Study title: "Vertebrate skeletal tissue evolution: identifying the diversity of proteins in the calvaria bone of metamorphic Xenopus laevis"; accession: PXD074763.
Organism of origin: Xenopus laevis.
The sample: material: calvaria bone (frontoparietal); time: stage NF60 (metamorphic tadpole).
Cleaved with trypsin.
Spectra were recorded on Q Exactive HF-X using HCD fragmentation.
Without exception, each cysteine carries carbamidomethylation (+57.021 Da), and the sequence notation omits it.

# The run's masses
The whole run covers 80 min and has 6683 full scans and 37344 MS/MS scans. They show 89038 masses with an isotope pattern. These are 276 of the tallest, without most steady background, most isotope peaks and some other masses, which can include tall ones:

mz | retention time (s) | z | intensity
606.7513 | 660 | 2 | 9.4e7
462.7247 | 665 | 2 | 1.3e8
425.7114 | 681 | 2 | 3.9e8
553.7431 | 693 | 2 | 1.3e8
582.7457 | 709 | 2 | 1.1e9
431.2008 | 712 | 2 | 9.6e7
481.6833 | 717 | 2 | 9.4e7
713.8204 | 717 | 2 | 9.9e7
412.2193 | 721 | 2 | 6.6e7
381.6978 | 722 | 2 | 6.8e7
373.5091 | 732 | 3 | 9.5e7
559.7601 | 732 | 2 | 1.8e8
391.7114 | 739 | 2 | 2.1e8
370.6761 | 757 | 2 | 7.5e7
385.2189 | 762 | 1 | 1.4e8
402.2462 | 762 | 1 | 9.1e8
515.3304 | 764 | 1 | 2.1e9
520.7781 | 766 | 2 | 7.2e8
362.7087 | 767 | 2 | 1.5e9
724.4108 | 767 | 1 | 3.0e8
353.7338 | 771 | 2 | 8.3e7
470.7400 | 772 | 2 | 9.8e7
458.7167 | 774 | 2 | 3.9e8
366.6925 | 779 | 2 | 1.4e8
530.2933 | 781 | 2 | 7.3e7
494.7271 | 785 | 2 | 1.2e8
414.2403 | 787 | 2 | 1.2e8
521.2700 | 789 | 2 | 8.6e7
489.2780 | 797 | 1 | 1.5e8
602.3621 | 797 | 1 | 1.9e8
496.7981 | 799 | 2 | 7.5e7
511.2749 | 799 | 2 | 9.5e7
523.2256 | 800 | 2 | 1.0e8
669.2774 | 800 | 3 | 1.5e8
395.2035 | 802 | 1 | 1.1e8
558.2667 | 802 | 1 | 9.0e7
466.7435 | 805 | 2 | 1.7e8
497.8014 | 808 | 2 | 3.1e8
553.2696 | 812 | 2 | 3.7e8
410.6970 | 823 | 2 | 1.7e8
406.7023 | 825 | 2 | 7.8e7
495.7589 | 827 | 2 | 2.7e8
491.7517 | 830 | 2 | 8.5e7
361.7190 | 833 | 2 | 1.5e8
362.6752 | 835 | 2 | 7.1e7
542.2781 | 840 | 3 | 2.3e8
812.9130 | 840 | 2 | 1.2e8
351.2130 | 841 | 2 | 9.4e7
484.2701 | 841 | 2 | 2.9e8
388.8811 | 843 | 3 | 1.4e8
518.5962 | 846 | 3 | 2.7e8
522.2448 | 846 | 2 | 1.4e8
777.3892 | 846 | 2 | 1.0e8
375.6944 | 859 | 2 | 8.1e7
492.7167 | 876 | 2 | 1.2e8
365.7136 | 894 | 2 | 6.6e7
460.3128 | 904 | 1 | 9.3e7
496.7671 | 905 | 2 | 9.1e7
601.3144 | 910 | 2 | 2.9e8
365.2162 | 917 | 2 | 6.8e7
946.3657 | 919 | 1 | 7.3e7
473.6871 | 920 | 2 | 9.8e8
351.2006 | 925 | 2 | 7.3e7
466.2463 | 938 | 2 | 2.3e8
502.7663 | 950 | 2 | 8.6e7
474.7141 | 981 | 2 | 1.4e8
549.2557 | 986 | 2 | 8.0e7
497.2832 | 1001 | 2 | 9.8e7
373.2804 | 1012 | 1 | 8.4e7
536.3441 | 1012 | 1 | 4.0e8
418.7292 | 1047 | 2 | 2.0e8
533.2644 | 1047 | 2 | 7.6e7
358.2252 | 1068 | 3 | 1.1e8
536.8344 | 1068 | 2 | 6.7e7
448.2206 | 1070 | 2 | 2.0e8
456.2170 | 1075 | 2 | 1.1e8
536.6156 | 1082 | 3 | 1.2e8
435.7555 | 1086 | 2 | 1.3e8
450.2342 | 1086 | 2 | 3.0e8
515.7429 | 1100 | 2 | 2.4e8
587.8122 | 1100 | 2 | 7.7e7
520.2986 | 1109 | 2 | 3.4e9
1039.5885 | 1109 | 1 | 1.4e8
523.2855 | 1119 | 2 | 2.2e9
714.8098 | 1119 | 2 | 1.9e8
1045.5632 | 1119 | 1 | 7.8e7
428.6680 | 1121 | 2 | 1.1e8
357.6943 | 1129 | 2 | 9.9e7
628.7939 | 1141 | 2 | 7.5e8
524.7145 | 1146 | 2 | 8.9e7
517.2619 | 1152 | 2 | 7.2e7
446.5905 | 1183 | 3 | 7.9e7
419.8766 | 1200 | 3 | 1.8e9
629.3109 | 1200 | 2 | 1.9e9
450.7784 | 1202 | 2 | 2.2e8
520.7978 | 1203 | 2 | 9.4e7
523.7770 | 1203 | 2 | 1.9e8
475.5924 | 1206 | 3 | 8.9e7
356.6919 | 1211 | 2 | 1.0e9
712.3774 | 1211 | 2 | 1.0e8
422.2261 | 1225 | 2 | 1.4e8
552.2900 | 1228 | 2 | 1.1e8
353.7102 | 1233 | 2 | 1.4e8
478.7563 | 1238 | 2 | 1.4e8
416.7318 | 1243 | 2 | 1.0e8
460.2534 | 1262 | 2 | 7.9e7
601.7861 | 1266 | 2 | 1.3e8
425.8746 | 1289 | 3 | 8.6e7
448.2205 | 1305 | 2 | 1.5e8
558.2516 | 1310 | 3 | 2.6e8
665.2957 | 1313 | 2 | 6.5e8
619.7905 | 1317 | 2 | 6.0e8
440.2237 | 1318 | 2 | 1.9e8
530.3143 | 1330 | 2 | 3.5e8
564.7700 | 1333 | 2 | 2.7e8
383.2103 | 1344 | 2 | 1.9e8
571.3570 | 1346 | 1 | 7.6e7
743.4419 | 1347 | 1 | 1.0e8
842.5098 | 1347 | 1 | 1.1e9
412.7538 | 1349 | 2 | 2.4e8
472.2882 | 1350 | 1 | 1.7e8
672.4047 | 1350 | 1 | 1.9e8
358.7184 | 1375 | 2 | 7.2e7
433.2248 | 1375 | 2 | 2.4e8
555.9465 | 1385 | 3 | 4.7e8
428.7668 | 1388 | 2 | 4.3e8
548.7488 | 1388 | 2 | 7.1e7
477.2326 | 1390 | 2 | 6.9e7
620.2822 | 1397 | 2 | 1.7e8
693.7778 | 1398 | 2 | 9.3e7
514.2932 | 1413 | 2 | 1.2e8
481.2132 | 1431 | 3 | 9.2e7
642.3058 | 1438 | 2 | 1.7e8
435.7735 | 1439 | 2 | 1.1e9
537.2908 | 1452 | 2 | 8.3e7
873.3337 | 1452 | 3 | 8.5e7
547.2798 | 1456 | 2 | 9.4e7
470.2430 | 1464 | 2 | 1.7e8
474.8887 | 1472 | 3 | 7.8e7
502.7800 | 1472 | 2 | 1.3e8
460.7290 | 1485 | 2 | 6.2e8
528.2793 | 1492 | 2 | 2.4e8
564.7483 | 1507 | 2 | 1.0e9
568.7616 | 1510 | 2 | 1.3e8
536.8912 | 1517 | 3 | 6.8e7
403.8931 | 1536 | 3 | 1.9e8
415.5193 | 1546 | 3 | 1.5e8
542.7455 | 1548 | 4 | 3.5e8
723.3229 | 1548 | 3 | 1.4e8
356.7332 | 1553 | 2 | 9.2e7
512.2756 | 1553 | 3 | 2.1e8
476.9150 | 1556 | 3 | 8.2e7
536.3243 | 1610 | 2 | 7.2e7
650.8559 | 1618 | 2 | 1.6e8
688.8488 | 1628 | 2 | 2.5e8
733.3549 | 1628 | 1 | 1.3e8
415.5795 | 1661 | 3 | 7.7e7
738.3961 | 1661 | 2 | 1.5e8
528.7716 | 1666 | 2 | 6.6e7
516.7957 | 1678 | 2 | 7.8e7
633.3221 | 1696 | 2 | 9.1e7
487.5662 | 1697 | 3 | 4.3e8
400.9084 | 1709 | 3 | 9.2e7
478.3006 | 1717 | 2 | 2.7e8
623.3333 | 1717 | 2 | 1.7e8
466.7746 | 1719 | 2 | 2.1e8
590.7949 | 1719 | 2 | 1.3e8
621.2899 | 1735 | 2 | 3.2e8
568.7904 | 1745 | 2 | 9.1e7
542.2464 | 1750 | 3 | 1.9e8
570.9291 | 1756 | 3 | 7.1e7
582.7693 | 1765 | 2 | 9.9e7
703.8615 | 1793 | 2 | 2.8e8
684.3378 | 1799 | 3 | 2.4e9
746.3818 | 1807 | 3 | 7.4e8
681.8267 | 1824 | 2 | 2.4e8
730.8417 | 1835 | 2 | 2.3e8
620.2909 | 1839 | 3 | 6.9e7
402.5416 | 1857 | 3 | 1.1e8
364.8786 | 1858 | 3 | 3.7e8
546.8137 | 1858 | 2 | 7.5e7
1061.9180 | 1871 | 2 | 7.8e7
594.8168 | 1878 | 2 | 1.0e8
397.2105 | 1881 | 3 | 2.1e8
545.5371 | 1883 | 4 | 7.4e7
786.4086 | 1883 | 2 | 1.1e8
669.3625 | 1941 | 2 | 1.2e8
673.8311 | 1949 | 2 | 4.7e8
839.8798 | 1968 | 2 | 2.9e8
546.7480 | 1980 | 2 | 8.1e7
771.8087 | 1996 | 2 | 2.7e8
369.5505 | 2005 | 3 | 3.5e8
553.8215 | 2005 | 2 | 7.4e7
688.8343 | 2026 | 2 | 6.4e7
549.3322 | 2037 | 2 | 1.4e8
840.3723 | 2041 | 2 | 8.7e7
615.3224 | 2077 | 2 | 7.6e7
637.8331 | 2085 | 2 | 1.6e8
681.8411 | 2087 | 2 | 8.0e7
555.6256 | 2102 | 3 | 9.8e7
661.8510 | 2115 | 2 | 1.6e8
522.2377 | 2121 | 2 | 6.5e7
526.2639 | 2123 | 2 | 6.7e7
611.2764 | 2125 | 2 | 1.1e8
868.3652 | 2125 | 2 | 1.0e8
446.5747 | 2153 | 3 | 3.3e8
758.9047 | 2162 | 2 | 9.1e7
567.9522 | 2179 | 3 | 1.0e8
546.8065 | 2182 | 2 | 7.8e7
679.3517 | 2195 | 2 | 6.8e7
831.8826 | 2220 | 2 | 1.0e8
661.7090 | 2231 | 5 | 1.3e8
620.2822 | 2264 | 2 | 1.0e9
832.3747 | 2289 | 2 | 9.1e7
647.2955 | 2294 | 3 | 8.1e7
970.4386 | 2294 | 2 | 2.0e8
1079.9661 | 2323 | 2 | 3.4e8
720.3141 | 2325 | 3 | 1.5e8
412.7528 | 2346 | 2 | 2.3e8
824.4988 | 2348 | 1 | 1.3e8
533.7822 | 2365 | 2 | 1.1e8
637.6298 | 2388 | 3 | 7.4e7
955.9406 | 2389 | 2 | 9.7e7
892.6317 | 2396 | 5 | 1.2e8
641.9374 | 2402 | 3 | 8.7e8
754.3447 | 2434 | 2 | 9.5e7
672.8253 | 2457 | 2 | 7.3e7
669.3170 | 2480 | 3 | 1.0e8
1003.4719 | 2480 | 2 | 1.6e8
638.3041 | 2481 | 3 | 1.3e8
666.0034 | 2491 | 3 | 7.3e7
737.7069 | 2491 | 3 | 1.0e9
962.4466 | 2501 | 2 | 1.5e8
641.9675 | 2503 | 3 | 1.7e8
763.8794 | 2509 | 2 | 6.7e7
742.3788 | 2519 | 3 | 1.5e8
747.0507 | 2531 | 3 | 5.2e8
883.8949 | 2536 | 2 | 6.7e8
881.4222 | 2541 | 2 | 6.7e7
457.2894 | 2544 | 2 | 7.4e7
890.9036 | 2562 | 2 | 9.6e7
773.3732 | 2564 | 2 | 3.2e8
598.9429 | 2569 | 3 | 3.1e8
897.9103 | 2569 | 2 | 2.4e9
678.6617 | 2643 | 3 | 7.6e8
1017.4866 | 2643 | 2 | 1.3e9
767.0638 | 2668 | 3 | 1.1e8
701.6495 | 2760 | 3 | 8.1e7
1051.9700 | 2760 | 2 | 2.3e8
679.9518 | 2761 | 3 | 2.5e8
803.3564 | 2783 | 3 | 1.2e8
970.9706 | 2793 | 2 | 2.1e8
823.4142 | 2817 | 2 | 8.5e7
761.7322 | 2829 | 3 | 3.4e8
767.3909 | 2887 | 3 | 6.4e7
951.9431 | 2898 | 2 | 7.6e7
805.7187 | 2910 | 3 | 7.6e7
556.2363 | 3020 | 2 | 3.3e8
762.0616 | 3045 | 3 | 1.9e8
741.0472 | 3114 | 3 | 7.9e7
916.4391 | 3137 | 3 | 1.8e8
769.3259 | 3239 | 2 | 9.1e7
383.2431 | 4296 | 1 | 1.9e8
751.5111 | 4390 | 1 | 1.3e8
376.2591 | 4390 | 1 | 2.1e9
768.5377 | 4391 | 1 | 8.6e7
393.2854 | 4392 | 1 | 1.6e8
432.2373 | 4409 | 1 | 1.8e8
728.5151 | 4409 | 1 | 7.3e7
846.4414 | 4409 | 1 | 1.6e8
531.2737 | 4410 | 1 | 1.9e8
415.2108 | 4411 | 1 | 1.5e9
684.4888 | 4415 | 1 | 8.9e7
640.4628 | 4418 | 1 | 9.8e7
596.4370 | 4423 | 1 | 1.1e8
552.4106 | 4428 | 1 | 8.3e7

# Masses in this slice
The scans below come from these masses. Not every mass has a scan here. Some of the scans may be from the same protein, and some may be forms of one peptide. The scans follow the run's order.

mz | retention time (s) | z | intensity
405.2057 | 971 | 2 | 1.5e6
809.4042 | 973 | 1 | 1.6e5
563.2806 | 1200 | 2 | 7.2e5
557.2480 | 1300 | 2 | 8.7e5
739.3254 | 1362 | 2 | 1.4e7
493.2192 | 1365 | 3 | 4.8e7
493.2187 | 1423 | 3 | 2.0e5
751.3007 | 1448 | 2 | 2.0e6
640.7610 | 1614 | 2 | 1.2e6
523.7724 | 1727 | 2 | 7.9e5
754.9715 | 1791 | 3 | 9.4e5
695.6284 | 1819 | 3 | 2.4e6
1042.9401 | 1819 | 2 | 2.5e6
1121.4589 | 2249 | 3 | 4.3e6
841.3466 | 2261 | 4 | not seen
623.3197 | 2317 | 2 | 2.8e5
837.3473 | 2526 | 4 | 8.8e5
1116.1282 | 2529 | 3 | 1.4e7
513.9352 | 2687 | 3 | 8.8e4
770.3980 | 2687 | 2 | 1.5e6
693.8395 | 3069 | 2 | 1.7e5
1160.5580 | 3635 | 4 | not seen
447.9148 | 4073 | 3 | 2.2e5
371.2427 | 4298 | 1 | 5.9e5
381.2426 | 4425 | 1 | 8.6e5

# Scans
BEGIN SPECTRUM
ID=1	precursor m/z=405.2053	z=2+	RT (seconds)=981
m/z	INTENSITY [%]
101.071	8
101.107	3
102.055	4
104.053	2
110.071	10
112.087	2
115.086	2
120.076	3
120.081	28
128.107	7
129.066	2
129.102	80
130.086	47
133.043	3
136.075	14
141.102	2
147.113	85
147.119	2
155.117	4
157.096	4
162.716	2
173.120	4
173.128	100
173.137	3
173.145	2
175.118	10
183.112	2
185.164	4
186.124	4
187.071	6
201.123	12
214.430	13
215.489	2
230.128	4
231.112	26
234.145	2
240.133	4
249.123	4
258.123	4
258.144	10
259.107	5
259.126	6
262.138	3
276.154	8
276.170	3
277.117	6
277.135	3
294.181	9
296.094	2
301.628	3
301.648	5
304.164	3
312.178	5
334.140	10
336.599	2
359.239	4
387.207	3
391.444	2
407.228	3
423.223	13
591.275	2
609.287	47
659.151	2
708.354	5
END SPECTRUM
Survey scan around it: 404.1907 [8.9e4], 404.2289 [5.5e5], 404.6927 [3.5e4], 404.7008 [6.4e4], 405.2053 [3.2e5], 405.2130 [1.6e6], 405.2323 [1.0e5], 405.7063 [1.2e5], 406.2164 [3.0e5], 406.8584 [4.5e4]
Suggested sequence: TVGEFEK
Certainty: 0.99
Source protein: SPARC (sparc.S, Q7ZXF8)
Peak annotations: 101.107 Imm-K, 102.055 Imm-E, 120.081 Imm-F, 129.102 y1-H2O, 130.086 y1-NH3, 147.113 y1, 157.096 VG internal, 173.128 a2, 183.112 b2-H2O, 187.071 GE internal, 201.123 b2, 240.133 b3-H2O, 249.123 EF-CO internal, 258.144 b3, 259.107 EF-H2O internal, 259.126 y2-NH3, 276.154 y2, 277.117 EF internal, 334.140 GEF internal, 423.223 y3, 591.275 y5-H2O, 609.287 y5, 708.354 y6

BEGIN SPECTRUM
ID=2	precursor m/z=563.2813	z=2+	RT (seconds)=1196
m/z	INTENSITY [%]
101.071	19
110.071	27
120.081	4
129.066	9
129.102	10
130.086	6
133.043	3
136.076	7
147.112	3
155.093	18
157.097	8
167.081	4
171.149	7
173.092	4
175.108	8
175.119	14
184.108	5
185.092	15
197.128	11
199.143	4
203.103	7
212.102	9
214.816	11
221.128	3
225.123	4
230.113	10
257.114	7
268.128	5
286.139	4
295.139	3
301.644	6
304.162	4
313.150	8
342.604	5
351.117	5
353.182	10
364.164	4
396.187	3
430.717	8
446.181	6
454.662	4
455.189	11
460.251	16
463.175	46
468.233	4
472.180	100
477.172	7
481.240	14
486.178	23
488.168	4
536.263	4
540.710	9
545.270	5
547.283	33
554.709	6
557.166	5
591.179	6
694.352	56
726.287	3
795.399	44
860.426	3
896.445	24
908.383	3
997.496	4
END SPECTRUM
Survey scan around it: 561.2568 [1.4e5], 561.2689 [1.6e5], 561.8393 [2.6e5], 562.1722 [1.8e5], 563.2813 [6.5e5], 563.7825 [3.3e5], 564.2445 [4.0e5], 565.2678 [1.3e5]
Suggested sequence: GATTTFSGVER
Certainty: 0.99
Source protein: Dermatopontin precursor (dpt.L, Q3B8L2)
Peak annotations: 101.071 a2, 120.081 Imm-F, 129.066 b2, 175.119 y1, 212.102 b3-H2O, 230.113 b3, 268.128 GVE-H2O internal, 286.139 GVE internal, 304.162 y2, 313.150 b4-H2O, 460.251 y4, 547.283 y5, 694.352 y6, 795.399 y7, 896.445 y8, 997.496 y9

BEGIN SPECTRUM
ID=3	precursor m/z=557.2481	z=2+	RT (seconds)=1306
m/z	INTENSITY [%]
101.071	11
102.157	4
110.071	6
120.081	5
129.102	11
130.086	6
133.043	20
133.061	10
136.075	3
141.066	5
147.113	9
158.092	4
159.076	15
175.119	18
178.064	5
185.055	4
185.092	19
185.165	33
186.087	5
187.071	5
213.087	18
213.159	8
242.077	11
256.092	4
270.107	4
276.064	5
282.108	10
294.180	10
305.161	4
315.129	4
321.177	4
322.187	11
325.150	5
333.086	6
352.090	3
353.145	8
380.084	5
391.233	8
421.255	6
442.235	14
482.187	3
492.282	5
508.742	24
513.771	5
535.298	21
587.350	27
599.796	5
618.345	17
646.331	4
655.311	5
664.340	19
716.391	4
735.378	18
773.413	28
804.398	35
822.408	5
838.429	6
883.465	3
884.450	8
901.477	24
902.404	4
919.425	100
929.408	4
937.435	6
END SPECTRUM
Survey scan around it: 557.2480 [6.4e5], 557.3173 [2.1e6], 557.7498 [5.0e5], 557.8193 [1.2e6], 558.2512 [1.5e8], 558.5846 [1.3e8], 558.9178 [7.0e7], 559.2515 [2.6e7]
Suggested sequence: DCGYPSISSK
Certainty: 0.90
Source protein: P-type domain-containing protein (XELAEV_18014374mg, A0A974HV84)
Peak annotations: 129.102 y1-H2O, 130.086 y1-NH3, 133.043 Imm-C(cam), 136.075 Imm-Y, 147.113 y1, 276.064 b2, 321.177 y3, 333.086 b3, 618.345 y6, 838.429 y8
Likely also present: VIQGEPTLTR [z=2] - 175.119 y1, 213.159 b2, 587.350 y5, 716.391 y6, 773.413 y7, 901.477 y8

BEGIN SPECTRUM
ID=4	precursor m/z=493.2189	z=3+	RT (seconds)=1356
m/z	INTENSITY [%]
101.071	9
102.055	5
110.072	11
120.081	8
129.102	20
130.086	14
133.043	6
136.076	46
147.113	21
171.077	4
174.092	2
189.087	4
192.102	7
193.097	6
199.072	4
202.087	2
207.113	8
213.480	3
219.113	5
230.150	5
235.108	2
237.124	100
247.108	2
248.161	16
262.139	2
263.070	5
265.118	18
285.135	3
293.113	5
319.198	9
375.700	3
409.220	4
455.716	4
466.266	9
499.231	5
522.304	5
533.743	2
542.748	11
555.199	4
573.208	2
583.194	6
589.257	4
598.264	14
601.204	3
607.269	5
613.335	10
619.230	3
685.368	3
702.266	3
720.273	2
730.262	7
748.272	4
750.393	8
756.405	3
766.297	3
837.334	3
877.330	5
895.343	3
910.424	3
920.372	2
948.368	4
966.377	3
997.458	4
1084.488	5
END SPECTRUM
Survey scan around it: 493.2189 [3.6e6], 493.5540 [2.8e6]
Suggested sequence: TYESSCHFFATK
Certainty: 0.99
Source protein: SPARC (sparc.S, Q7ZXF8)
Peak annotations: 102.055 Imm-E, 110.072 Imm-H, 120.081 Imm-F, 129.102 y1-H2O, 130.086 y1-NH3, 133.043 Imm-C(cam), 136.076 Imm-Y, 147.113 y1, 219.113 FA internal, 230.150 y2-H2O, 237.124 a2, 247.108 b2-H2O, 248.161 y2, 265.118 b2, 285.135 HF internal, 293.113 YE internal, 319.198 y3, 375.700 y6²⁺, 455.716 y7²⁺, 466.266 y4, 499.231 y8²⁺, 533.743 y9-H2O²⁺, 542.748 y9²⁺, 598.264 y10-H2O²⁺, 607.269 y10²⁺, 613.335 y5, 750.393 y6, 910.424 y7, 997.458 y8, 1084.488 y9
Likely also present: ETAYIYAR [z=2] - 409.220 y3, 522.304 y4, 685.368 y5, 756.405 y6

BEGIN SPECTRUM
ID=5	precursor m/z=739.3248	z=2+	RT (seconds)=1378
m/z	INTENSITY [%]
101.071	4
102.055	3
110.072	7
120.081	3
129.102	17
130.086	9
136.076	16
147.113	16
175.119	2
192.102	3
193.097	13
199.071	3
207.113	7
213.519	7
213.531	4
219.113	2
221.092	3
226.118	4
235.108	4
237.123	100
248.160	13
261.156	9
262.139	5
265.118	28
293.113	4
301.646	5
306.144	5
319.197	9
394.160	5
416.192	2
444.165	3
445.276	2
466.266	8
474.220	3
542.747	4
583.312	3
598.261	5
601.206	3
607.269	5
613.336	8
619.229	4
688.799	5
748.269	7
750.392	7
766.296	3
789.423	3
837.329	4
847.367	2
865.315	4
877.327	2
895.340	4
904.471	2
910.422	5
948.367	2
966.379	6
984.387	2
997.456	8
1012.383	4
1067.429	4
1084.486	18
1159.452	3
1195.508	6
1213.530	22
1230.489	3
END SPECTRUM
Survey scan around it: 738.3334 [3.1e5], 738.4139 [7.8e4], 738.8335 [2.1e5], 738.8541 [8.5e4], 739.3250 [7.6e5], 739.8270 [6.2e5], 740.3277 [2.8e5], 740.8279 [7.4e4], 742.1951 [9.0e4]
Same neutral mass as scan 4, at another charge and at about the same time. Shared peaks include that scan's y4, y5, y6, y7, y8, y9, y9²⁺ and y10²⁺.
Suggested sequence: TYESSCHFFATK
Certainty: 0.99
Source protein: SPARC (sparc.S, Q7ZXF8)
Peak annotations: 102.055 Imm-E, 110.072 Imm-H, 120.081 Imm-F, 129.102 y1-H2O, 130.086 y1-NH3, 136.076 Imm-Y, 147.113 y1, 219.113 FA internal, 237.123 a2, 248.160 y2, 265.118 b2, 293.113 YE internal, 319.197 y3, 394.160 b3, 466.266 y4, 542.747 y9²⁺, 598.261 y10-H2O²⁺, 607.269 y10²⁺, 613.336 y5, 688.799 y11²⁺, 750.392 y6, 865.315 b7, 910.422 y7, 984.387 a8, 997.456 y8, 1012.383 b8, 1084.486 y9, 1159.452 b9, 1195.508 y10-H2O, 1213.530 y10, 1230.489 b10

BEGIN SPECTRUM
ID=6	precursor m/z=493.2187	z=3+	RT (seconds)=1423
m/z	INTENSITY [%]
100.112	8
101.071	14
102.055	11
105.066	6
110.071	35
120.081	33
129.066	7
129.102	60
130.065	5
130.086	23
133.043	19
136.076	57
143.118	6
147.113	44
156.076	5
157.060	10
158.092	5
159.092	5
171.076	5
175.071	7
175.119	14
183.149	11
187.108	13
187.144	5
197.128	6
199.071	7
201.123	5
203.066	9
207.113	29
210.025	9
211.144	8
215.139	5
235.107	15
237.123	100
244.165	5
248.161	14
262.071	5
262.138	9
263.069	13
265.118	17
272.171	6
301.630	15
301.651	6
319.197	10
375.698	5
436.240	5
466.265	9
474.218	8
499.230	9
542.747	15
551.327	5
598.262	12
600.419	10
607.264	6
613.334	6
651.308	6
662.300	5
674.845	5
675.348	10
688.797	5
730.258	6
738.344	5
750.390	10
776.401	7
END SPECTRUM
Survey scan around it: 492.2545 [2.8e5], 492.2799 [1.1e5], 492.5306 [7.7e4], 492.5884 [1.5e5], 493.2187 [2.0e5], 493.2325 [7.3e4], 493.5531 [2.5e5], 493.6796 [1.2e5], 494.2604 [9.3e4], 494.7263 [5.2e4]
Same precursor as scan 4. Shared peaks include that scan's y3, y4, y5, y6, y6²⁺, y8²⁺, y9²⁺ and y10²⁺.
Suggested sequence: TYESSCHFFATK
Certainty: 0.99
Source protein: SPARC (sparc.S, Q7ZXF8)
Peak annotations: 102.055 Imm-E, 110.071 Imm-H, 120.081 Imm-F, 129.102 y1-H2O, 130.086 y1-NH3, 133.043 Imm-C(cam), 136.076 Imm-Y, 147.113 y1, 157.060 SS-H2O internal, 175.071 SS internal, 237.123 a2, 248.161 y2, 265.118 b2, 319.197 y3, 375.698 y6²⁺, 466.265 y4, 499.230 y8²⁺, 542.747 y9²⁺, 598.262 y10-H2O²⁺, 607.264 y10²⁺, 613.334 y5, 688.797 y11²⁺, 750.390 y6

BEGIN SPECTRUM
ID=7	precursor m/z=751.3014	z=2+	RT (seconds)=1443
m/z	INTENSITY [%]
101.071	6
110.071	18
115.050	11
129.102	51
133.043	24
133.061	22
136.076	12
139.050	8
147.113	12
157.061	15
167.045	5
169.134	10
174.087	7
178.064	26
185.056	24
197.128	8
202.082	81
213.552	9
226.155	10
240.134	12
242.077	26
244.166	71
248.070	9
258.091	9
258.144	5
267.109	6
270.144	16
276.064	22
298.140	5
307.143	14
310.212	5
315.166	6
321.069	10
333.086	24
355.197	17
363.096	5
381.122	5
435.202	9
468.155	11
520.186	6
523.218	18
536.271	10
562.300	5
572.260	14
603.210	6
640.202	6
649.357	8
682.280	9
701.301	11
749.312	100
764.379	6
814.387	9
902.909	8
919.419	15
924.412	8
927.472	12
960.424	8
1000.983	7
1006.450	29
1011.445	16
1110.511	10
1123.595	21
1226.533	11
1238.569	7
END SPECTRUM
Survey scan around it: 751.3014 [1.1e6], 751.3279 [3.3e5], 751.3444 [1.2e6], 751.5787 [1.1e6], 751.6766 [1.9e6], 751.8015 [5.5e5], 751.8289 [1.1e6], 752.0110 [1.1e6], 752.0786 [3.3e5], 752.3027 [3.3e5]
Suggested sequence: DCGYSGIPESECK
Certainty: 0.99
Source protein: P-type domain-containing protein (XELAEV_18014374mg, A0A974HV84)
Peak annotations: 129.102 y1-H2O, 133.043 Imm-C(cam), 136.076 Imm-Y, 147.113 y1, 240.134 SGI-H2O internal, 248.070 a2, 258.144 SGI internal, 276.064 b2, 307.143 y2, 333.086 b3, 355.197 SGIP internal, 381.122 CGY internal, 468.155 CGYS internal, 523.218 y4, 603.210 PESEC internal, 640.202 b6, 749.312 y6, 919.419 y8, 1006.450 y9, 1226.533 y11
Likely also present: CCTADEHQPCFDTEKPVLIEHCQK [z=4] - 321.069 b2, 435.202 y3, 572.260 y4, 701.301 y5, 814.387 y6, 927.472 y7, 1123.595 y9

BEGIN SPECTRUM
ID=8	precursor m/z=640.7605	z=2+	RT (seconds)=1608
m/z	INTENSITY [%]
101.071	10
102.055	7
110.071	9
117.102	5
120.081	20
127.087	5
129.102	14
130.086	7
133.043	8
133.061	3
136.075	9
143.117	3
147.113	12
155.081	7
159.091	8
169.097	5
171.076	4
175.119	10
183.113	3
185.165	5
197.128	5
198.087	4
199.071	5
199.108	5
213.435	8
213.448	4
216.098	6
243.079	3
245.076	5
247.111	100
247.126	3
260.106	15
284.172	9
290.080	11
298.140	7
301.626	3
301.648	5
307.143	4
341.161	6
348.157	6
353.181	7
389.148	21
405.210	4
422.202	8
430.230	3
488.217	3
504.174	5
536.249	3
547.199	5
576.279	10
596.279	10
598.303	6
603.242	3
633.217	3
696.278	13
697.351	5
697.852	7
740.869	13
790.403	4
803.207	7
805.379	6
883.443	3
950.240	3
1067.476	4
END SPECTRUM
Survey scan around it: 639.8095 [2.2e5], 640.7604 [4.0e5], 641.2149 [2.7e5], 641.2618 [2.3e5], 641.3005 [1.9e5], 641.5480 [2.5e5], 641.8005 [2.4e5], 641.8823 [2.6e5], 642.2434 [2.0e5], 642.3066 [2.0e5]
Suggested sequence: VCEVDESNTPM
Certainty: 0.99
Source protein: SPARC (sparc.S, Q7ZXF8)
Peak annotations: 102.055 Imm-E, 133.043 Imm-C(cam), 247.111 y2, 260.106 b2, 348.157 y3, 389.148 b3, 488.217 b4, 504.174 CEVD internal, 603.242 b5

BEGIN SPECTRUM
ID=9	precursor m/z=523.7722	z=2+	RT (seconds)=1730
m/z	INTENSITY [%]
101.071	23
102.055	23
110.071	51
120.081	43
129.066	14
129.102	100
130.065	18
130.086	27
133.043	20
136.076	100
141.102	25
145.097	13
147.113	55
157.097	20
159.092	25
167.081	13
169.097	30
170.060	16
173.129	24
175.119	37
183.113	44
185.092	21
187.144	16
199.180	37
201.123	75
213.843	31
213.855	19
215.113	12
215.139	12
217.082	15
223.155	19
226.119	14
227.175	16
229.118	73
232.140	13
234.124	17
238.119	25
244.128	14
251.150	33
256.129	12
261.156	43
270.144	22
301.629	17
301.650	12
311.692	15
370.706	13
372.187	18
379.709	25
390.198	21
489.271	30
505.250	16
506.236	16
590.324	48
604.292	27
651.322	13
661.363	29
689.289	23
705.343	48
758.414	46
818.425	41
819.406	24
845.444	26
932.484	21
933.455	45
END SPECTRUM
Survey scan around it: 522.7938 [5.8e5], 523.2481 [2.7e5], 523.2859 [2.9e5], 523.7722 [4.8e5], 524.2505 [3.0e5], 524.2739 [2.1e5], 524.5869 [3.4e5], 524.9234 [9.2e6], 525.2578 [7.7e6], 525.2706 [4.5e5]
Suggested sequence: IDLTDVENK
Certainty: 0.99
Source protein: LOC100137665 protein (LOC100137665, A9UM06)
Peak annotations: 102.055 Imm-E, 129.102 y1-H2O, 130.086 y1-NH3, 147.113 y1, 201.123 a2, 229.118 b2, 244.128 y2-NH3, 261.156 y2, 372.187 y3-H2O, 390.198 y3, 489.271 y4, 604.292 y5, 705.343 y6, 818.425 y7, 933.455 y8

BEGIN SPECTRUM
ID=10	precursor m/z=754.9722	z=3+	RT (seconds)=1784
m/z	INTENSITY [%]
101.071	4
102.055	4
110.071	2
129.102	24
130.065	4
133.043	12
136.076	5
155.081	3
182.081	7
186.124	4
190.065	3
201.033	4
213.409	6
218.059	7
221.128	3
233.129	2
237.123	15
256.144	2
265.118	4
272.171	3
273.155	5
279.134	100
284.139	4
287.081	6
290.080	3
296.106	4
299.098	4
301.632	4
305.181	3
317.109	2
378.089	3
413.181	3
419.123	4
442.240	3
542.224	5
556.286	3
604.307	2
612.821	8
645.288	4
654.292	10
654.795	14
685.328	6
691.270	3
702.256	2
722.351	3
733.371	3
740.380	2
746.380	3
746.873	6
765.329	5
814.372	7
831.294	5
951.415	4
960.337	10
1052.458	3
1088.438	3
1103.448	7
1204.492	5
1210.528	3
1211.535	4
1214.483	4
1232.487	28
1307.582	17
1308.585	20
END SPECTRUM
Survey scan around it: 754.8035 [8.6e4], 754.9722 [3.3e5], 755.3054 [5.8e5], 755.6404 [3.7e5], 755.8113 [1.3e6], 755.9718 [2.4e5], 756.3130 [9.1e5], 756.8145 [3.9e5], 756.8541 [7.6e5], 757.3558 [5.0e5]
Suggested sequence: GCCYDNSVPGTTWCYHGTK
Certainty: 0.99
Source protein: P-type domain-containing protein (XELAEV_18014374mg, A0A974HV84)
Peak annotations: 110.071 Imm-H, 129.102 y1-H2O, 133.043 Imm-C(cam), 136.076 Imm-Y, 190.065 a2, 218.059 b2, 305.181 y3, 378.089 b3, 442.240 y4, 645.288 y11-H2O²⁺, 654.292 y11²⁺, 654.795 y11²⁺ M+1, 765.329 y6, 951.415 y7, 1052.458 y8, 1103.448 y18²⁺, 1210.528 y10, 1211.535 y10 M+1, 1307.582 y11, 1308.585 y11 M+1

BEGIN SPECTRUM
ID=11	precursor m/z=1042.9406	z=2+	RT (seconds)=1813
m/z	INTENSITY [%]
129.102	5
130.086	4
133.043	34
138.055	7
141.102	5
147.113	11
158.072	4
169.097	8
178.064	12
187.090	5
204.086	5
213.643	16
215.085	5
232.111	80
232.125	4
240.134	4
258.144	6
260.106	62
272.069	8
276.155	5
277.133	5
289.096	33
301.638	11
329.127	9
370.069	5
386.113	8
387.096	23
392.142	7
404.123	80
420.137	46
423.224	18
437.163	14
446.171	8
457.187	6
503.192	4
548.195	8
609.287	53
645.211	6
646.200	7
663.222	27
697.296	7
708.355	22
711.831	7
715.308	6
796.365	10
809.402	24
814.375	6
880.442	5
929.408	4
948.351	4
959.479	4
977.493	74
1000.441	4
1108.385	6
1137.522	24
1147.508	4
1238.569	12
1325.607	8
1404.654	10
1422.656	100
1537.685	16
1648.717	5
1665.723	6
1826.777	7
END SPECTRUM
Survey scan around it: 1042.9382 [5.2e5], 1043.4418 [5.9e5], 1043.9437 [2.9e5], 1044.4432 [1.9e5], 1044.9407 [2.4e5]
Relative to scan 1, the neutral mass is about 1275.47 Da heavier. Shared peaks include scan 1's y1, y2, y3, y5 and y6.
Suggested sequence: CVCQDPSTCPATVGEFEK
Certainty: 0.99
Source protein: SPARC (sparc.S, Q7ZXF8)
Peak annotations: 129.102 y1-H2O, 130.086 y1-NH3, 133.043 a1, 141.102 PA-CO internal, 147.113 y1, 169.097 PA internal, 232.111 a2, 258.144 y2-H2O, 260.106 b2, 276.155 y2, 289.096 CQ internal, 329.127 CPA internal, 392.142 a3, 404.123 CQD internal, 420.137 b3, 423.224 y3, 446.171 PSTC internal, 503.192 VCQD internal, 548.195 b4, 609.287 y5, 645.211 b5-H2O, 646.200 b5-NH3, 663.222 b5, 708.355 y6, 711.831 y13²⁺, 809.402 y7, 880.442 y8, 948.351 b8, 959.479 y9-H2O, 977.493 y9, 1108.385 b9, 1137.522 y10, 1238.569 y11, 1325.607 y12, 1404.654 y13-H2O, 1422.656 y13, 1537.685 y14, 1648.717 y15-NH3

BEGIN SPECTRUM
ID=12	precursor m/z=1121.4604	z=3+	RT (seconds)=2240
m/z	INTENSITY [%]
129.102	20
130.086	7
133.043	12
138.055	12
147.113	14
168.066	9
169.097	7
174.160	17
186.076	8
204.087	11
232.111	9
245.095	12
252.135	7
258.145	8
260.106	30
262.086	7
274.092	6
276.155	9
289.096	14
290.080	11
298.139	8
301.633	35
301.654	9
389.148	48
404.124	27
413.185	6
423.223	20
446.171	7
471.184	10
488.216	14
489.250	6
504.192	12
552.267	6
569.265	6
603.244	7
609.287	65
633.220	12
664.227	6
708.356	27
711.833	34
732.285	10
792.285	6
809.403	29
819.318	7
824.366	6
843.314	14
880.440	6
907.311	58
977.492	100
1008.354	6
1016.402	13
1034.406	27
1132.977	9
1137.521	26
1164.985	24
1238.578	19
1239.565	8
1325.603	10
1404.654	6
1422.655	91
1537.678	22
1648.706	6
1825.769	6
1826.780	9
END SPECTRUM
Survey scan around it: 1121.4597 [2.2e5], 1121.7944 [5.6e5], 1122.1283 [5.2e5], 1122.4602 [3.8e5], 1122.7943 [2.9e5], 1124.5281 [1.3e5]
Relative to scan 11, the neutral mass is about 1277.49 Da heavier. Shared peaks include scan 11's y8, y9, y10, y11, y12, y13, y13²⁺ and y14.
Suggested sequence: VCEVDESNTPM(ox)CVCQDPSTCPATVGEFEK
Certainty: 0.99
Source protein: SPARC (sparc.S, Q7ZXF8)
Peak annotations: 129.102 y1-H2O, 130.086 y1-NH3, 133.043 Imm-C(cam), 147.113 y1, 169.097 PA internal, 232.111 a2, 245.095 PM(ox) internal, 258.145 y2-H2O, 260.106 b2, 262.086 TC internal, 276.155 y2, 289.096 CQ internal, 290.080 CE internal, 389.148 b3, 404.124 CQD internal, 423.223 y3, 446.171 PSTC internal, 488.216 b4, 489.250 y9²⁺, 504.192 PM(ox)CV internal, 552.267 y4, 569.265 y10²⁺, 603.244 b5, 609.287 y5, 664.227 PM(ox)CVC internal, 708.356 y6, 711.833 y13²⁺, 732.285 b6, 792.285 PM(ox)CVCQ internal, 809.403 y7, 819.318 b7, 824.366 y15-H2O²⁺, 880.440 y8, 977.492 y9, 1016.402 b9-H2O, 1034.406 b9, 1132.977 y20-CH4SO²⁺, 1137.521 y10, 1164.985 y20²⁺, 1238.578 y11, 1325.603 y12, 1404.654 y13-H2O, 1422.655 y13, 1537.678 y14, 1648.706 y15-NH3, 1825.769 y16, 1826.780 y16 M+1

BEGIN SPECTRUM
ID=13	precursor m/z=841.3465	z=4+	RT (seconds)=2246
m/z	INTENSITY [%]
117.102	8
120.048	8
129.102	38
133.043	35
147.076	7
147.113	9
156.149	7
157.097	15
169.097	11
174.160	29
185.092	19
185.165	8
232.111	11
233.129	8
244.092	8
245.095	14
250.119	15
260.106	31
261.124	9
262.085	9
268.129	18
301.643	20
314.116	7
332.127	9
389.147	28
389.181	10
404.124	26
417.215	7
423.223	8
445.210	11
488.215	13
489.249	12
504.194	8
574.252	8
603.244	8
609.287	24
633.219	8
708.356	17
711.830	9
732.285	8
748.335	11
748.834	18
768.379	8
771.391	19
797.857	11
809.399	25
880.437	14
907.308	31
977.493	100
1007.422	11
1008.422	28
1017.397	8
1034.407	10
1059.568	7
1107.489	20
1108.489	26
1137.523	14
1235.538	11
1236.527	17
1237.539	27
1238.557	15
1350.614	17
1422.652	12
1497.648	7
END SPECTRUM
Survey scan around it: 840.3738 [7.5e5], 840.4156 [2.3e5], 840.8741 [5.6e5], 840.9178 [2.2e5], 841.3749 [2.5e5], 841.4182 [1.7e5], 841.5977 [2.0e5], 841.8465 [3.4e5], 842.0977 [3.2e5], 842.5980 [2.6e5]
Same neutral mass as scan 12, in a different charge state and at about the same time. Recurring here: that scan's y6, y7, y8, y9, y9²⁺, y10, y13 and y13²⁺.
Suggested sequence: VCEVDESNTPM(ox)CVCQDPSTCPATVGEFEK
Certainty: 0.99
Source protein: SPARC (sparc.S, Q7ZXF8)
Peak annotations: 129.102 y1-H2O, 133.043 Imm-C(cam), 147.113 y1, 232.111 a2, 260.106 b2, 389.147 b3, 404.124 CQD internal, 423.223 y3, 488.215 b4, 489.249 y9²⁺, 504.194 PM(ox)CV internal, 603.244 b5, 609.287 y5, 708.356 y6, 711.830 y13²⁺, 732.285 b6, 809.399 y7, 880.437 y8, 977.493 y9, 1034.407 b9, 1137.523 y10, 1422.652 y13

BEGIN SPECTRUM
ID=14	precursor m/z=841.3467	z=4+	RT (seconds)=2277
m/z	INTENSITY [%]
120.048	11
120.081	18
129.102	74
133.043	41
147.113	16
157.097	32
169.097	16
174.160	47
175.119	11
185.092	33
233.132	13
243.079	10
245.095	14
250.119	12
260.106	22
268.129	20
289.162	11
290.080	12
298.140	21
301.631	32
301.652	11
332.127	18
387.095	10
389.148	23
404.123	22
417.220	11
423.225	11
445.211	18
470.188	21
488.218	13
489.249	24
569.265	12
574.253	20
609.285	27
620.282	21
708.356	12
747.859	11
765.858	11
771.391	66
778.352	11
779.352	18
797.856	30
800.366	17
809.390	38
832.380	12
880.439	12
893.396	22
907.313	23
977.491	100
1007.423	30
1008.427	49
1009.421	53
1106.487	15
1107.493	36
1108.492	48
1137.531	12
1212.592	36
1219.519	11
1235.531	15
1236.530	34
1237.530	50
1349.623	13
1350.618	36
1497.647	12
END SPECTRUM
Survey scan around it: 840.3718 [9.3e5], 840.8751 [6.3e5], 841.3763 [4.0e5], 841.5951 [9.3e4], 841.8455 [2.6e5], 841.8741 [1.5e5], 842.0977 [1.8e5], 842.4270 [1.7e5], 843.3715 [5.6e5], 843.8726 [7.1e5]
The same precursor as scan 13. Recurring here: scan 13's y1, y3, y5, y6, y8, y9, y9²⁺ and y10.
Suggested sequence: VCEVDESNTPM(ox)CVCQDPSTCPATVGEFEK
Certainty: 0.90
Source protein: SPARC (sparc.S, Q7ZXF8)
Peak annotations: 120.081 Imm-F, 129.102 y1-H2O, 133.043 Imm-C(cam), 147.113 y1, 260.106 b2, 389.148 b3, 404.123 CQD internal, 423.225 y3, 488.218 b4, 489.249 y9²⁺, 569.265 y10²⁺, 609.285 y5, 708.356 y6, 880.439 y8, 977.491 y9, 1137.531 y10

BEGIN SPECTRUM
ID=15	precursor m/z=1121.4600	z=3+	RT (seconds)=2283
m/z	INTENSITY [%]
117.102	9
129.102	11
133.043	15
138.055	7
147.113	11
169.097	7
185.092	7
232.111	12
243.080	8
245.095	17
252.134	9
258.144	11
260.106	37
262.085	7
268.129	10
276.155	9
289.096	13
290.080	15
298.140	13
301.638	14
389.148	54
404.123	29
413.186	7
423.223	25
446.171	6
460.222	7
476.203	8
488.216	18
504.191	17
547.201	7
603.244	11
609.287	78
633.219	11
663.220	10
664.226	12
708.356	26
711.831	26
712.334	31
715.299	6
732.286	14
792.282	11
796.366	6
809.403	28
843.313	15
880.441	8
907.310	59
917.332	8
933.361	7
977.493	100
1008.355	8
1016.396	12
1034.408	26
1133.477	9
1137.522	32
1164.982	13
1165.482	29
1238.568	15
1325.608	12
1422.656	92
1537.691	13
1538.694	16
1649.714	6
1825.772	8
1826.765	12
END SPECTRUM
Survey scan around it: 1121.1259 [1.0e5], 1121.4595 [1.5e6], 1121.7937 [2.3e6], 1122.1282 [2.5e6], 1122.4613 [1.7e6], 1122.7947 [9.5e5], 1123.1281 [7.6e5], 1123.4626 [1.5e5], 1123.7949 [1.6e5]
Same neutral mass as scan 14, at another charge and at about the same time. The peaks in common include that scan's b4, y1, y3, y5, y6, y8, y9 and y10.
Suggested sequence: VCEVDESNTPM(ox)CVCQDPSTCPATVGEFEK
Certainty: 0.99
Source protein: SPARC (sparc.S, Q7ZXF8)
Peak annotations: 129.102 y1-H2O, 133.043 Imm-C(cam), 147.113 y1, 169.097 PA internal, 185.092 PS internal, 232.111 a2, 245.095 PM(ox) internal, 258.144 y2-H2O, 260.106 b2, 262.085 TC internal, 276.155 y2, 289.096 CQ internal, 290.080 CE internal, 389.148 b3, 404.123 CQD internal, 423.223 y3, 446.171 PSTC internal, 460.222 a4, 488.216 b4, 504.191 PM(ox)CV internal, 603.244 b5, 609.287 y5, 664.226 PM(ox)CVC internal, 708.356 y6, 711.831 y13²⁺, 712.334 y13²⁺ M+1, 732.286 b6, 792.282 PM(ox)CVCQ internal, 809.403 y7, 880.441 y8, 933.361 b8, 977.493 y9, 1016.396 b9-H2O, 1034.408 b9, 1137.522 y10, 1164.982 y20²⁺, 1165.482 y20²⁺ M+1, 1238.568 y11, 1325.608 y12, 1422.656 y13, 1537.691 y14, 1538.694 y14 M+1, 1825.772 y16, 1826.765 y16 M+1

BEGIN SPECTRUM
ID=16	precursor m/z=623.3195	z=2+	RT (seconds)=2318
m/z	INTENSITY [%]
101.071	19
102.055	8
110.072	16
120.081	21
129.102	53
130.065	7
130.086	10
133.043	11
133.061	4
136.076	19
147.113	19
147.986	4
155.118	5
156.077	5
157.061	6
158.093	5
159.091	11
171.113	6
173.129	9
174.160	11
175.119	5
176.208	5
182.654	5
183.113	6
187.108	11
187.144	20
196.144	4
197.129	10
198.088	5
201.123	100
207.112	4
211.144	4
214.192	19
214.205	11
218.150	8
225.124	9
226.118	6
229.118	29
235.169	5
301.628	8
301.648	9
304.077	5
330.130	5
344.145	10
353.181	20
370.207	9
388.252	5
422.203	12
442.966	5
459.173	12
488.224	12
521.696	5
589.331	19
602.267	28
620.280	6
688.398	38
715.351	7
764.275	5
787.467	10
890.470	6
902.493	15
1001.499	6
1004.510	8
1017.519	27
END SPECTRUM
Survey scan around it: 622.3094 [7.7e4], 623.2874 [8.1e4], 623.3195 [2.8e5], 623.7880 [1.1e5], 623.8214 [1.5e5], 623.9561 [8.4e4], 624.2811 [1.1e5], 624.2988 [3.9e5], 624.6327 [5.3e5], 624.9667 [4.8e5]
Suggested sequence: DLDDVVNSGLAK
Certainty: 0.99
Source protein: Large ribosomal subunit protein P2 (XELAEV_18011978mg, A0A974HXZ6)
Peak annotations: 129.102 y1-H2O, 130.086 y1-NH3, 147.113 y1, 201.123 a2, 218.150 y2, 229.118 b2, 330.130 DDV internal, 344.145 b3, 388.252 y4, 459.173 b4, 589.331 y6, 688.398 y7, 787.467 y8, 902.493 y9, 1017.519 y10

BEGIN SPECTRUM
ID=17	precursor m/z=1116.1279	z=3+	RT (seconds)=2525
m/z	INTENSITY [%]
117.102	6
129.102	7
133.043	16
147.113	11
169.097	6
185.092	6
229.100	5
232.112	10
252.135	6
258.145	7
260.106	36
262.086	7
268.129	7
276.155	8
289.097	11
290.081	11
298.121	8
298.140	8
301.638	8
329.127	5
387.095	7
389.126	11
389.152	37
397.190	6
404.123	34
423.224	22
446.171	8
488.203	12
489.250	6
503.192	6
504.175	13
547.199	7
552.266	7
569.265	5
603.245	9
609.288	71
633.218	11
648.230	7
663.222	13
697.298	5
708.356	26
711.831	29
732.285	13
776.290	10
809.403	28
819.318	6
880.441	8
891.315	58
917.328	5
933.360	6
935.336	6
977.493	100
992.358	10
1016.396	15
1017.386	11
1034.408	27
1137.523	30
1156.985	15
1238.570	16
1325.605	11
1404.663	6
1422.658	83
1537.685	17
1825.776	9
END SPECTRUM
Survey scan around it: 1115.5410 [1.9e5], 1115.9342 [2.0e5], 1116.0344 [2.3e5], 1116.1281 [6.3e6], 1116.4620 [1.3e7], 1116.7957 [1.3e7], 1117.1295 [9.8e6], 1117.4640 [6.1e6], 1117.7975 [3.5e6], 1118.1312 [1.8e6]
Against scan 13, this peptide measures about 16.00 Da lighter. The peaks in common include that scan's y6, y7, y8, y9, y9²⁺, y10, y13 and y13²⁺.
Suggested sequence: VCEVDESNTPMCVCQDPSTCPATVGEFEK
Certainty: 0.99
Source protein: SPARC (sparc.S, Q7ZXF8)
Peak annotations: 129.102 y1-H2O, 133.043 Imm-C(cam), 147.113 y1, 169.097 PA internal, 185.092 PS internal, 229.100 PM internal, 232.112 a2, 258.145 y2-H2O, 260.106 b2, 262.086 TC internal, 276.155 y2, 289.097 CQ internal, 290.081 CE internal, 329.127 CPA internal, 389.152 b3, 404.123 CQD internal, 423.224 y3, 446.171 PSTC internal, 488.203 PMCV internal, 489.250 y9²⁺, 503.192 VCQD internal, 504.175 CEVD internal, 552.266 y4, 569.265 y10²⁺, 603.245 b5, 609.288 y5, 648.230 PMCVC internal, 708.356 y6, 711.831 y13²⁺, 732.285 b6, 776.290 PMCVCQ internal, 809.403 y7, 819.318 b7, 880.441 y8, 933.360 b8, 977.493 y9, 1016.396 b9-H2O, 1017.386 b9-NH3, 1034.408 b9, 1137.523 y10, 1156.985 y20²⁺, 1238.570 y11, 1325.605 y12, 1422.658 y13, 1537.685 y14, 1825.776 y16

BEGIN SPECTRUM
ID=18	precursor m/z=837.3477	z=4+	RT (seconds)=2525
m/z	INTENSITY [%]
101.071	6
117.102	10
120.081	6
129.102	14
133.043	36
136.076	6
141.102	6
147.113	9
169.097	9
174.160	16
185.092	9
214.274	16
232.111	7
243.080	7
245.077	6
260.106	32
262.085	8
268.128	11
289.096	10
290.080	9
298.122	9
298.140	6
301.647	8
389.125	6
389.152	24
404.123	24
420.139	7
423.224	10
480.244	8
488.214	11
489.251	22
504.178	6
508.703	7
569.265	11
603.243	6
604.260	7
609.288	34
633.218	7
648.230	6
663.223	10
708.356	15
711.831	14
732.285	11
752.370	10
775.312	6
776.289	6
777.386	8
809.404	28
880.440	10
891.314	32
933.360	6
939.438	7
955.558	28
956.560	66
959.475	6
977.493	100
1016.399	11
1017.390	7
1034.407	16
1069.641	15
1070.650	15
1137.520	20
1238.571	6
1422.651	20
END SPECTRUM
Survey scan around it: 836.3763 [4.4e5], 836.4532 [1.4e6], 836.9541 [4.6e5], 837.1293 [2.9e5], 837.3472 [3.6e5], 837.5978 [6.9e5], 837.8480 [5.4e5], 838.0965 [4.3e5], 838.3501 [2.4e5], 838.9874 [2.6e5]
The same neutral mass as scan 17, in a different charge state and at about the same time. Shared peaks include scan 17's y8, y9, y9²⁺, y10, y10²⁺, y11, y13 and y13²⁺.
Suggested sequence: VCEVDESNTPMCVCQDPSTCPATVGEFEK
Certainty: 0.99
Source protein: SPARC (sparc.S, Q7ZXF8)
Peak annotations: 101.071 Imm-Q, 120.081 Imm-F, 129.102 y1-H2O, 133.043 Imm-C(cam), 141.102 PA-CO internal, 147.113 y1, 169.097 PA internal, 185.092 PS internal, 232.111 a2, 245.077 DE internal, 260.106 b2, 262.085 TC internal, 289.096 CQ internal, 290.080 CE internal, 389.152 b3, 404.123 CQD internal, 420.139 CVC internal, 423.224 y3, 480.244 y9-H2O²⁺, 488.214 b4, 489.251 y9²⁺, 504.178 CEVD internal, 569.265 y10²⁺, 603.243 b5, 609.288 y5, 648.230 PMCVC internal, 708.356 y6, 711.831 y13²⁺, 732.285 b6, 776.289 PMCVCQ internal, 809.404 y7, 880.440 y8, 933.360 b8, 959.475 y9-H2O, 977.493 y9, 1016.399 b9-H2O, 1017.390 b9-NH3, 1034.407 b9, 1137.520 y10, 1238.571 y11, 1422.651 y13

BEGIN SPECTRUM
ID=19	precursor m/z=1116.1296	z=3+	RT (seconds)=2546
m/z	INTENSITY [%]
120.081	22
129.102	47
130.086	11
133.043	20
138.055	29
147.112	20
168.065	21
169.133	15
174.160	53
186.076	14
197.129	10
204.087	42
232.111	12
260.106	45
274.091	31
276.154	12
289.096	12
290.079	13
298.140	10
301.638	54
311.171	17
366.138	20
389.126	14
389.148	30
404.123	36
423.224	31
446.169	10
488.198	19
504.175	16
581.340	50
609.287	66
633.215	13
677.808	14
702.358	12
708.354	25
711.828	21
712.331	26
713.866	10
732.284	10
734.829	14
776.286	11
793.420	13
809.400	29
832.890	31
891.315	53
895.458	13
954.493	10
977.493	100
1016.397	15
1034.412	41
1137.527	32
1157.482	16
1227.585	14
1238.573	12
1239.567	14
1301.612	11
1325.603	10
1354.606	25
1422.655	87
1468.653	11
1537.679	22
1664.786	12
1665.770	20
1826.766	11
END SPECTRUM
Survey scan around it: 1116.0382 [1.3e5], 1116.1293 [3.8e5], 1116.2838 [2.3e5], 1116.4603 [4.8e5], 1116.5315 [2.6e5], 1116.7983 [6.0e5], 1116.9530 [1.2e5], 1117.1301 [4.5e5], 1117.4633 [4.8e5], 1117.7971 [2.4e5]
Same precursor as scan 17 and at about the same time. Shared peaks include scan 17's y7, y9, y10, y11, y12, y13, y13²⁺ and y14.
Suggested sequence: VCEVDESNTPMCVCQDPSTCPATVGEFEK
Certainty: 0.99
Source protein: SPARC (sparc.S, Q7ZXF8)
Peak annotations: 120.081 Imm-F, 129.102 y1-H2O, 130.086 y1-NH3, 133.043 Imm-C(cam), 147.112 y1, 232.111 a2, 260.106 b2, 276.154 y2, 289.096 CQ internal, 290.079 CE internal, 389.148 b3, 404.123 CQD internal, 423.224 y3, 446.169 PSTC internal, 488.198 PMCV internal, 504.175 CEVD internal, 609.287 y5, 708.354 y6, 711.828 y13²⁺, 712.331 y13²⁺ M+1, 732.284 b6, 776.286 PMCVCQ internal, 809.400 y7, 977.493 y9, 1016.397 b9-H2O, 1034.412 b9, 1137.527 y10, 1238.573 y11, 1239.567 y11 M+1, 1325.603 y12, 1422.655 y13, 1537.679 y14

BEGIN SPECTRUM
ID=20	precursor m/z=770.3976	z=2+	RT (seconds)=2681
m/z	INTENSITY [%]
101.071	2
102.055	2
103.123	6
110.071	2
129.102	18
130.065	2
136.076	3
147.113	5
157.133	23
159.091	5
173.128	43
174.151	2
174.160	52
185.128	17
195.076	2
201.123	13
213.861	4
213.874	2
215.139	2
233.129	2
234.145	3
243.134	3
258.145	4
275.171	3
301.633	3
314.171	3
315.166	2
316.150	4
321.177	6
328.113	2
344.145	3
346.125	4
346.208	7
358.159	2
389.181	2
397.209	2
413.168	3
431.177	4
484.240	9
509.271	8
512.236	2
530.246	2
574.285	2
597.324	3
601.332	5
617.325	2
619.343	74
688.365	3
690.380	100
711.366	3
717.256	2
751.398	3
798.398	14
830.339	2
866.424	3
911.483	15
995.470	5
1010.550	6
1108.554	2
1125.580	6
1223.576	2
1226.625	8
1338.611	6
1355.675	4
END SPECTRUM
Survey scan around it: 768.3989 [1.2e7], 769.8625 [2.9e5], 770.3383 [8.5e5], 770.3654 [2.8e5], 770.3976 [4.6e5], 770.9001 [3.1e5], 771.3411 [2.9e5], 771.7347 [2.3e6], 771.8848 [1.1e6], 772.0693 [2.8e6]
Suggested sequence: ALETDVLSNIYSSK
Certainty: 0.99
Source protein: Neurotensin/neuromedin N (nts.S, Q6GM28)
Peak annotations: 102.055 Imm-E, 129.102 y1-H2O, 136.076 Imm-Y, 147.113 y1, 157.133 a2, 185.128 b2, 234.145 y2, 314.171 b3, 315.166 LSN internal, 316.150 TDV internal, 321.177 y3, 328.113 ETD-H2O internal, 346.125 ETD internal, 397.209 b4-H2O, 484.240 y4, 512.236 b5-H2O, 530.246 b5, 597.324 y5, 711.366 y6, 798.398 y7, 911.483 y8, 1010.550 y9, 1108.554 y10-NH3, 1125.580 y10, 1226.625 y11, 1355.675 y12

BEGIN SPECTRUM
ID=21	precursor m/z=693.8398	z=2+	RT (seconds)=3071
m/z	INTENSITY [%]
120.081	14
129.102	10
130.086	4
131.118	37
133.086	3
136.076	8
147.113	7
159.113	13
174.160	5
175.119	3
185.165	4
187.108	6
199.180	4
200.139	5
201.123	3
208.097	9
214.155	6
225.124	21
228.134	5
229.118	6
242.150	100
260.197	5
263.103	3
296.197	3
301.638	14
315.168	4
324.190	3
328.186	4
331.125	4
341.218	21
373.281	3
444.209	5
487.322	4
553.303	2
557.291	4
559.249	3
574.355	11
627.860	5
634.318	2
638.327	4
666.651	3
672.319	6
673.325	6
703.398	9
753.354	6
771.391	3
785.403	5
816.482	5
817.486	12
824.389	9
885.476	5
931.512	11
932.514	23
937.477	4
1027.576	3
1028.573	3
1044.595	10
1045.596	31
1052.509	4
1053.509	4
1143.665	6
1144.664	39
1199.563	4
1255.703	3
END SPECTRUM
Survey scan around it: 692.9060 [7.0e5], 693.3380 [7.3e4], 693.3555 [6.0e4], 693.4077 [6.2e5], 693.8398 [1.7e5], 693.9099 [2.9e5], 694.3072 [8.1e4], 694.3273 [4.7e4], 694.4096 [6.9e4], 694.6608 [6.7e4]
Suggested sequence: SVFDLADTFQSR at M+1
Certainty: 0.85
Source protein: Coiled-coil domain-containing protein 80 (ccdc80.L, A0A1L8HF68)
Peak annotations: 120.081 Imm-F, 159.113 a2, 175.119 y1, 187.108 b2, 638.327 y5, 753.354 y6, 824.389 y7, 937.477 y8, 1052.509 y9, 1053.509 y9 M+1, 1199.563 y10

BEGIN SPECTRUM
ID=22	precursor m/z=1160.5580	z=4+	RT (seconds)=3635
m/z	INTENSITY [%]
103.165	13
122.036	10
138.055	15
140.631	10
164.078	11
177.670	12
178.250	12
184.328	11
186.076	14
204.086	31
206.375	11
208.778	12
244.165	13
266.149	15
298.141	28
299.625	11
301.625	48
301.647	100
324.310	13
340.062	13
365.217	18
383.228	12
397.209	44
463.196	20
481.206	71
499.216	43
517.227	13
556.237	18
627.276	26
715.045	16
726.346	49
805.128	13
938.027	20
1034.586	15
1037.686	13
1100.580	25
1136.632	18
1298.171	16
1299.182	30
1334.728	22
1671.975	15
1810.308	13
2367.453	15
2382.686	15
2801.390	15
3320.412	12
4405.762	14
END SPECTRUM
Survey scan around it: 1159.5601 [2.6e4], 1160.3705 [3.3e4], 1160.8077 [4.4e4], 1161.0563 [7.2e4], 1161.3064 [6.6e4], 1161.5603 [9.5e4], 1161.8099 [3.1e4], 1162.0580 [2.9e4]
Suggested sequence: no confident match

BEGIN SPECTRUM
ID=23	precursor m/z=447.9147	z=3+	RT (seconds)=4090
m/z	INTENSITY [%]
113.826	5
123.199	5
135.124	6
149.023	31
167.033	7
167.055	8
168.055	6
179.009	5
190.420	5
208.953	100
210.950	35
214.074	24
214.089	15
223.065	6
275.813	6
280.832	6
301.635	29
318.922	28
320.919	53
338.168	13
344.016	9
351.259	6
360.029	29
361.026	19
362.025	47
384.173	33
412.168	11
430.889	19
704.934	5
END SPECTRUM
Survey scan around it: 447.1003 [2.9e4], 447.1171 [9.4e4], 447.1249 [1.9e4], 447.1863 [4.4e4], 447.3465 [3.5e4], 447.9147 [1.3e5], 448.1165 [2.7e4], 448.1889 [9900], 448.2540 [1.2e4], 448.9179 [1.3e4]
Suggested sequence: unassigned

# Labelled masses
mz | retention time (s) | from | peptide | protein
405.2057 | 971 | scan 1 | TVGEFEK | sparc.S
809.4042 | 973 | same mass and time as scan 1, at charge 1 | TVGEFEK | sparc.S
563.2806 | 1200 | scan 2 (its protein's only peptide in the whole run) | GATTTFSGVER | dpt.L (rests on one peptide)
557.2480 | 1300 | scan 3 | DCGYPSISSK | P-type domain-containing protein (A0A974HV84)
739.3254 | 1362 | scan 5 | TYESSCHFFATK | sparc.S
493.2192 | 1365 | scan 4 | TYESSCHFFATK | sparc.S
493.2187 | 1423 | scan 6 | TYESSCHFFATK | sparc.S
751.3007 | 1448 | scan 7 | DCGYSGIPESECK | P-type domain-containing protein (A0A974HV84)
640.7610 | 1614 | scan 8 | VCEVDESNTPM | sparc.S
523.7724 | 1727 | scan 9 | IDLTDVENK | LOC100137665 protein (A9UM06)
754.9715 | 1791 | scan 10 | GCCYDNSVPGTTWCYHGTK | P-type domain-containing protein (A0A974HV84)
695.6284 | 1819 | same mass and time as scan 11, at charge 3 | CVCQDPSTCPATVGEFEK | sparc.S
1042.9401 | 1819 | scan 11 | CVCQDPSTCPATVGEFEK | sparc.S
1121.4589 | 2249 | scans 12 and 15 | VCEVDESNTPM(ox)CVCQDPSTCPATVGEFEK | sparc.S
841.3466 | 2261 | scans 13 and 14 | VCEVDESNTPM(ox)CVCQDPSTCPATVGEFEK | sparc.S
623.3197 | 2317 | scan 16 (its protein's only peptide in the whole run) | DLDDVVNSGLAK | Large ribosomal subunit protein P2 (A0A974HXZ6) (rests on one peptide)
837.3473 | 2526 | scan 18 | VCEVDESNTPMCVCQDPSTCPATVGEFEK | sparc.S
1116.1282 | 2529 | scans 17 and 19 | VCEVDESNTPMCVCQDPSTCPATVGEFEK | sparc.S
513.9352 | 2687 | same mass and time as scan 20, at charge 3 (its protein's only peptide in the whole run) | ALETDVLSNIYSSK | nts.S (rests on one peptide)
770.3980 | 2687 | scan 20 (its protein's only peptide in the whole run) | ALETDVLSNIYSSK | nts.S (rests on one peptide)
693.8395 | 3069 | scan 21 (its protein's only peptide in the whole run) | SVFDLADTFQSR at M+1 | ccdc80.L (rests on one peptide)
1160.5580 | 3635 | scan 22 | no label | -
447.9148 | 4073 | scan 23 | no label | -
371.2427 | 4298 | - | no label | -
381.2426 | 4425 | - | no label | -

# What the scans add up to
- Scans 1, 4, 5, 6, 8, 11, 12, 13, 14, 15, 17, 18 and 19: 5 peptides of SPARC (sparc.S, Q7ZXF8). These scans cover residues 79-107 and 115-126 of its 300 residues.
- Scans 3, 7 and 10: 3 peptides of P-type domain-containing protein (XELAEV_18014374mg, A0A974HV84). These scans cover residues 52-64, 145-154 and 160-178 of its 178 residues.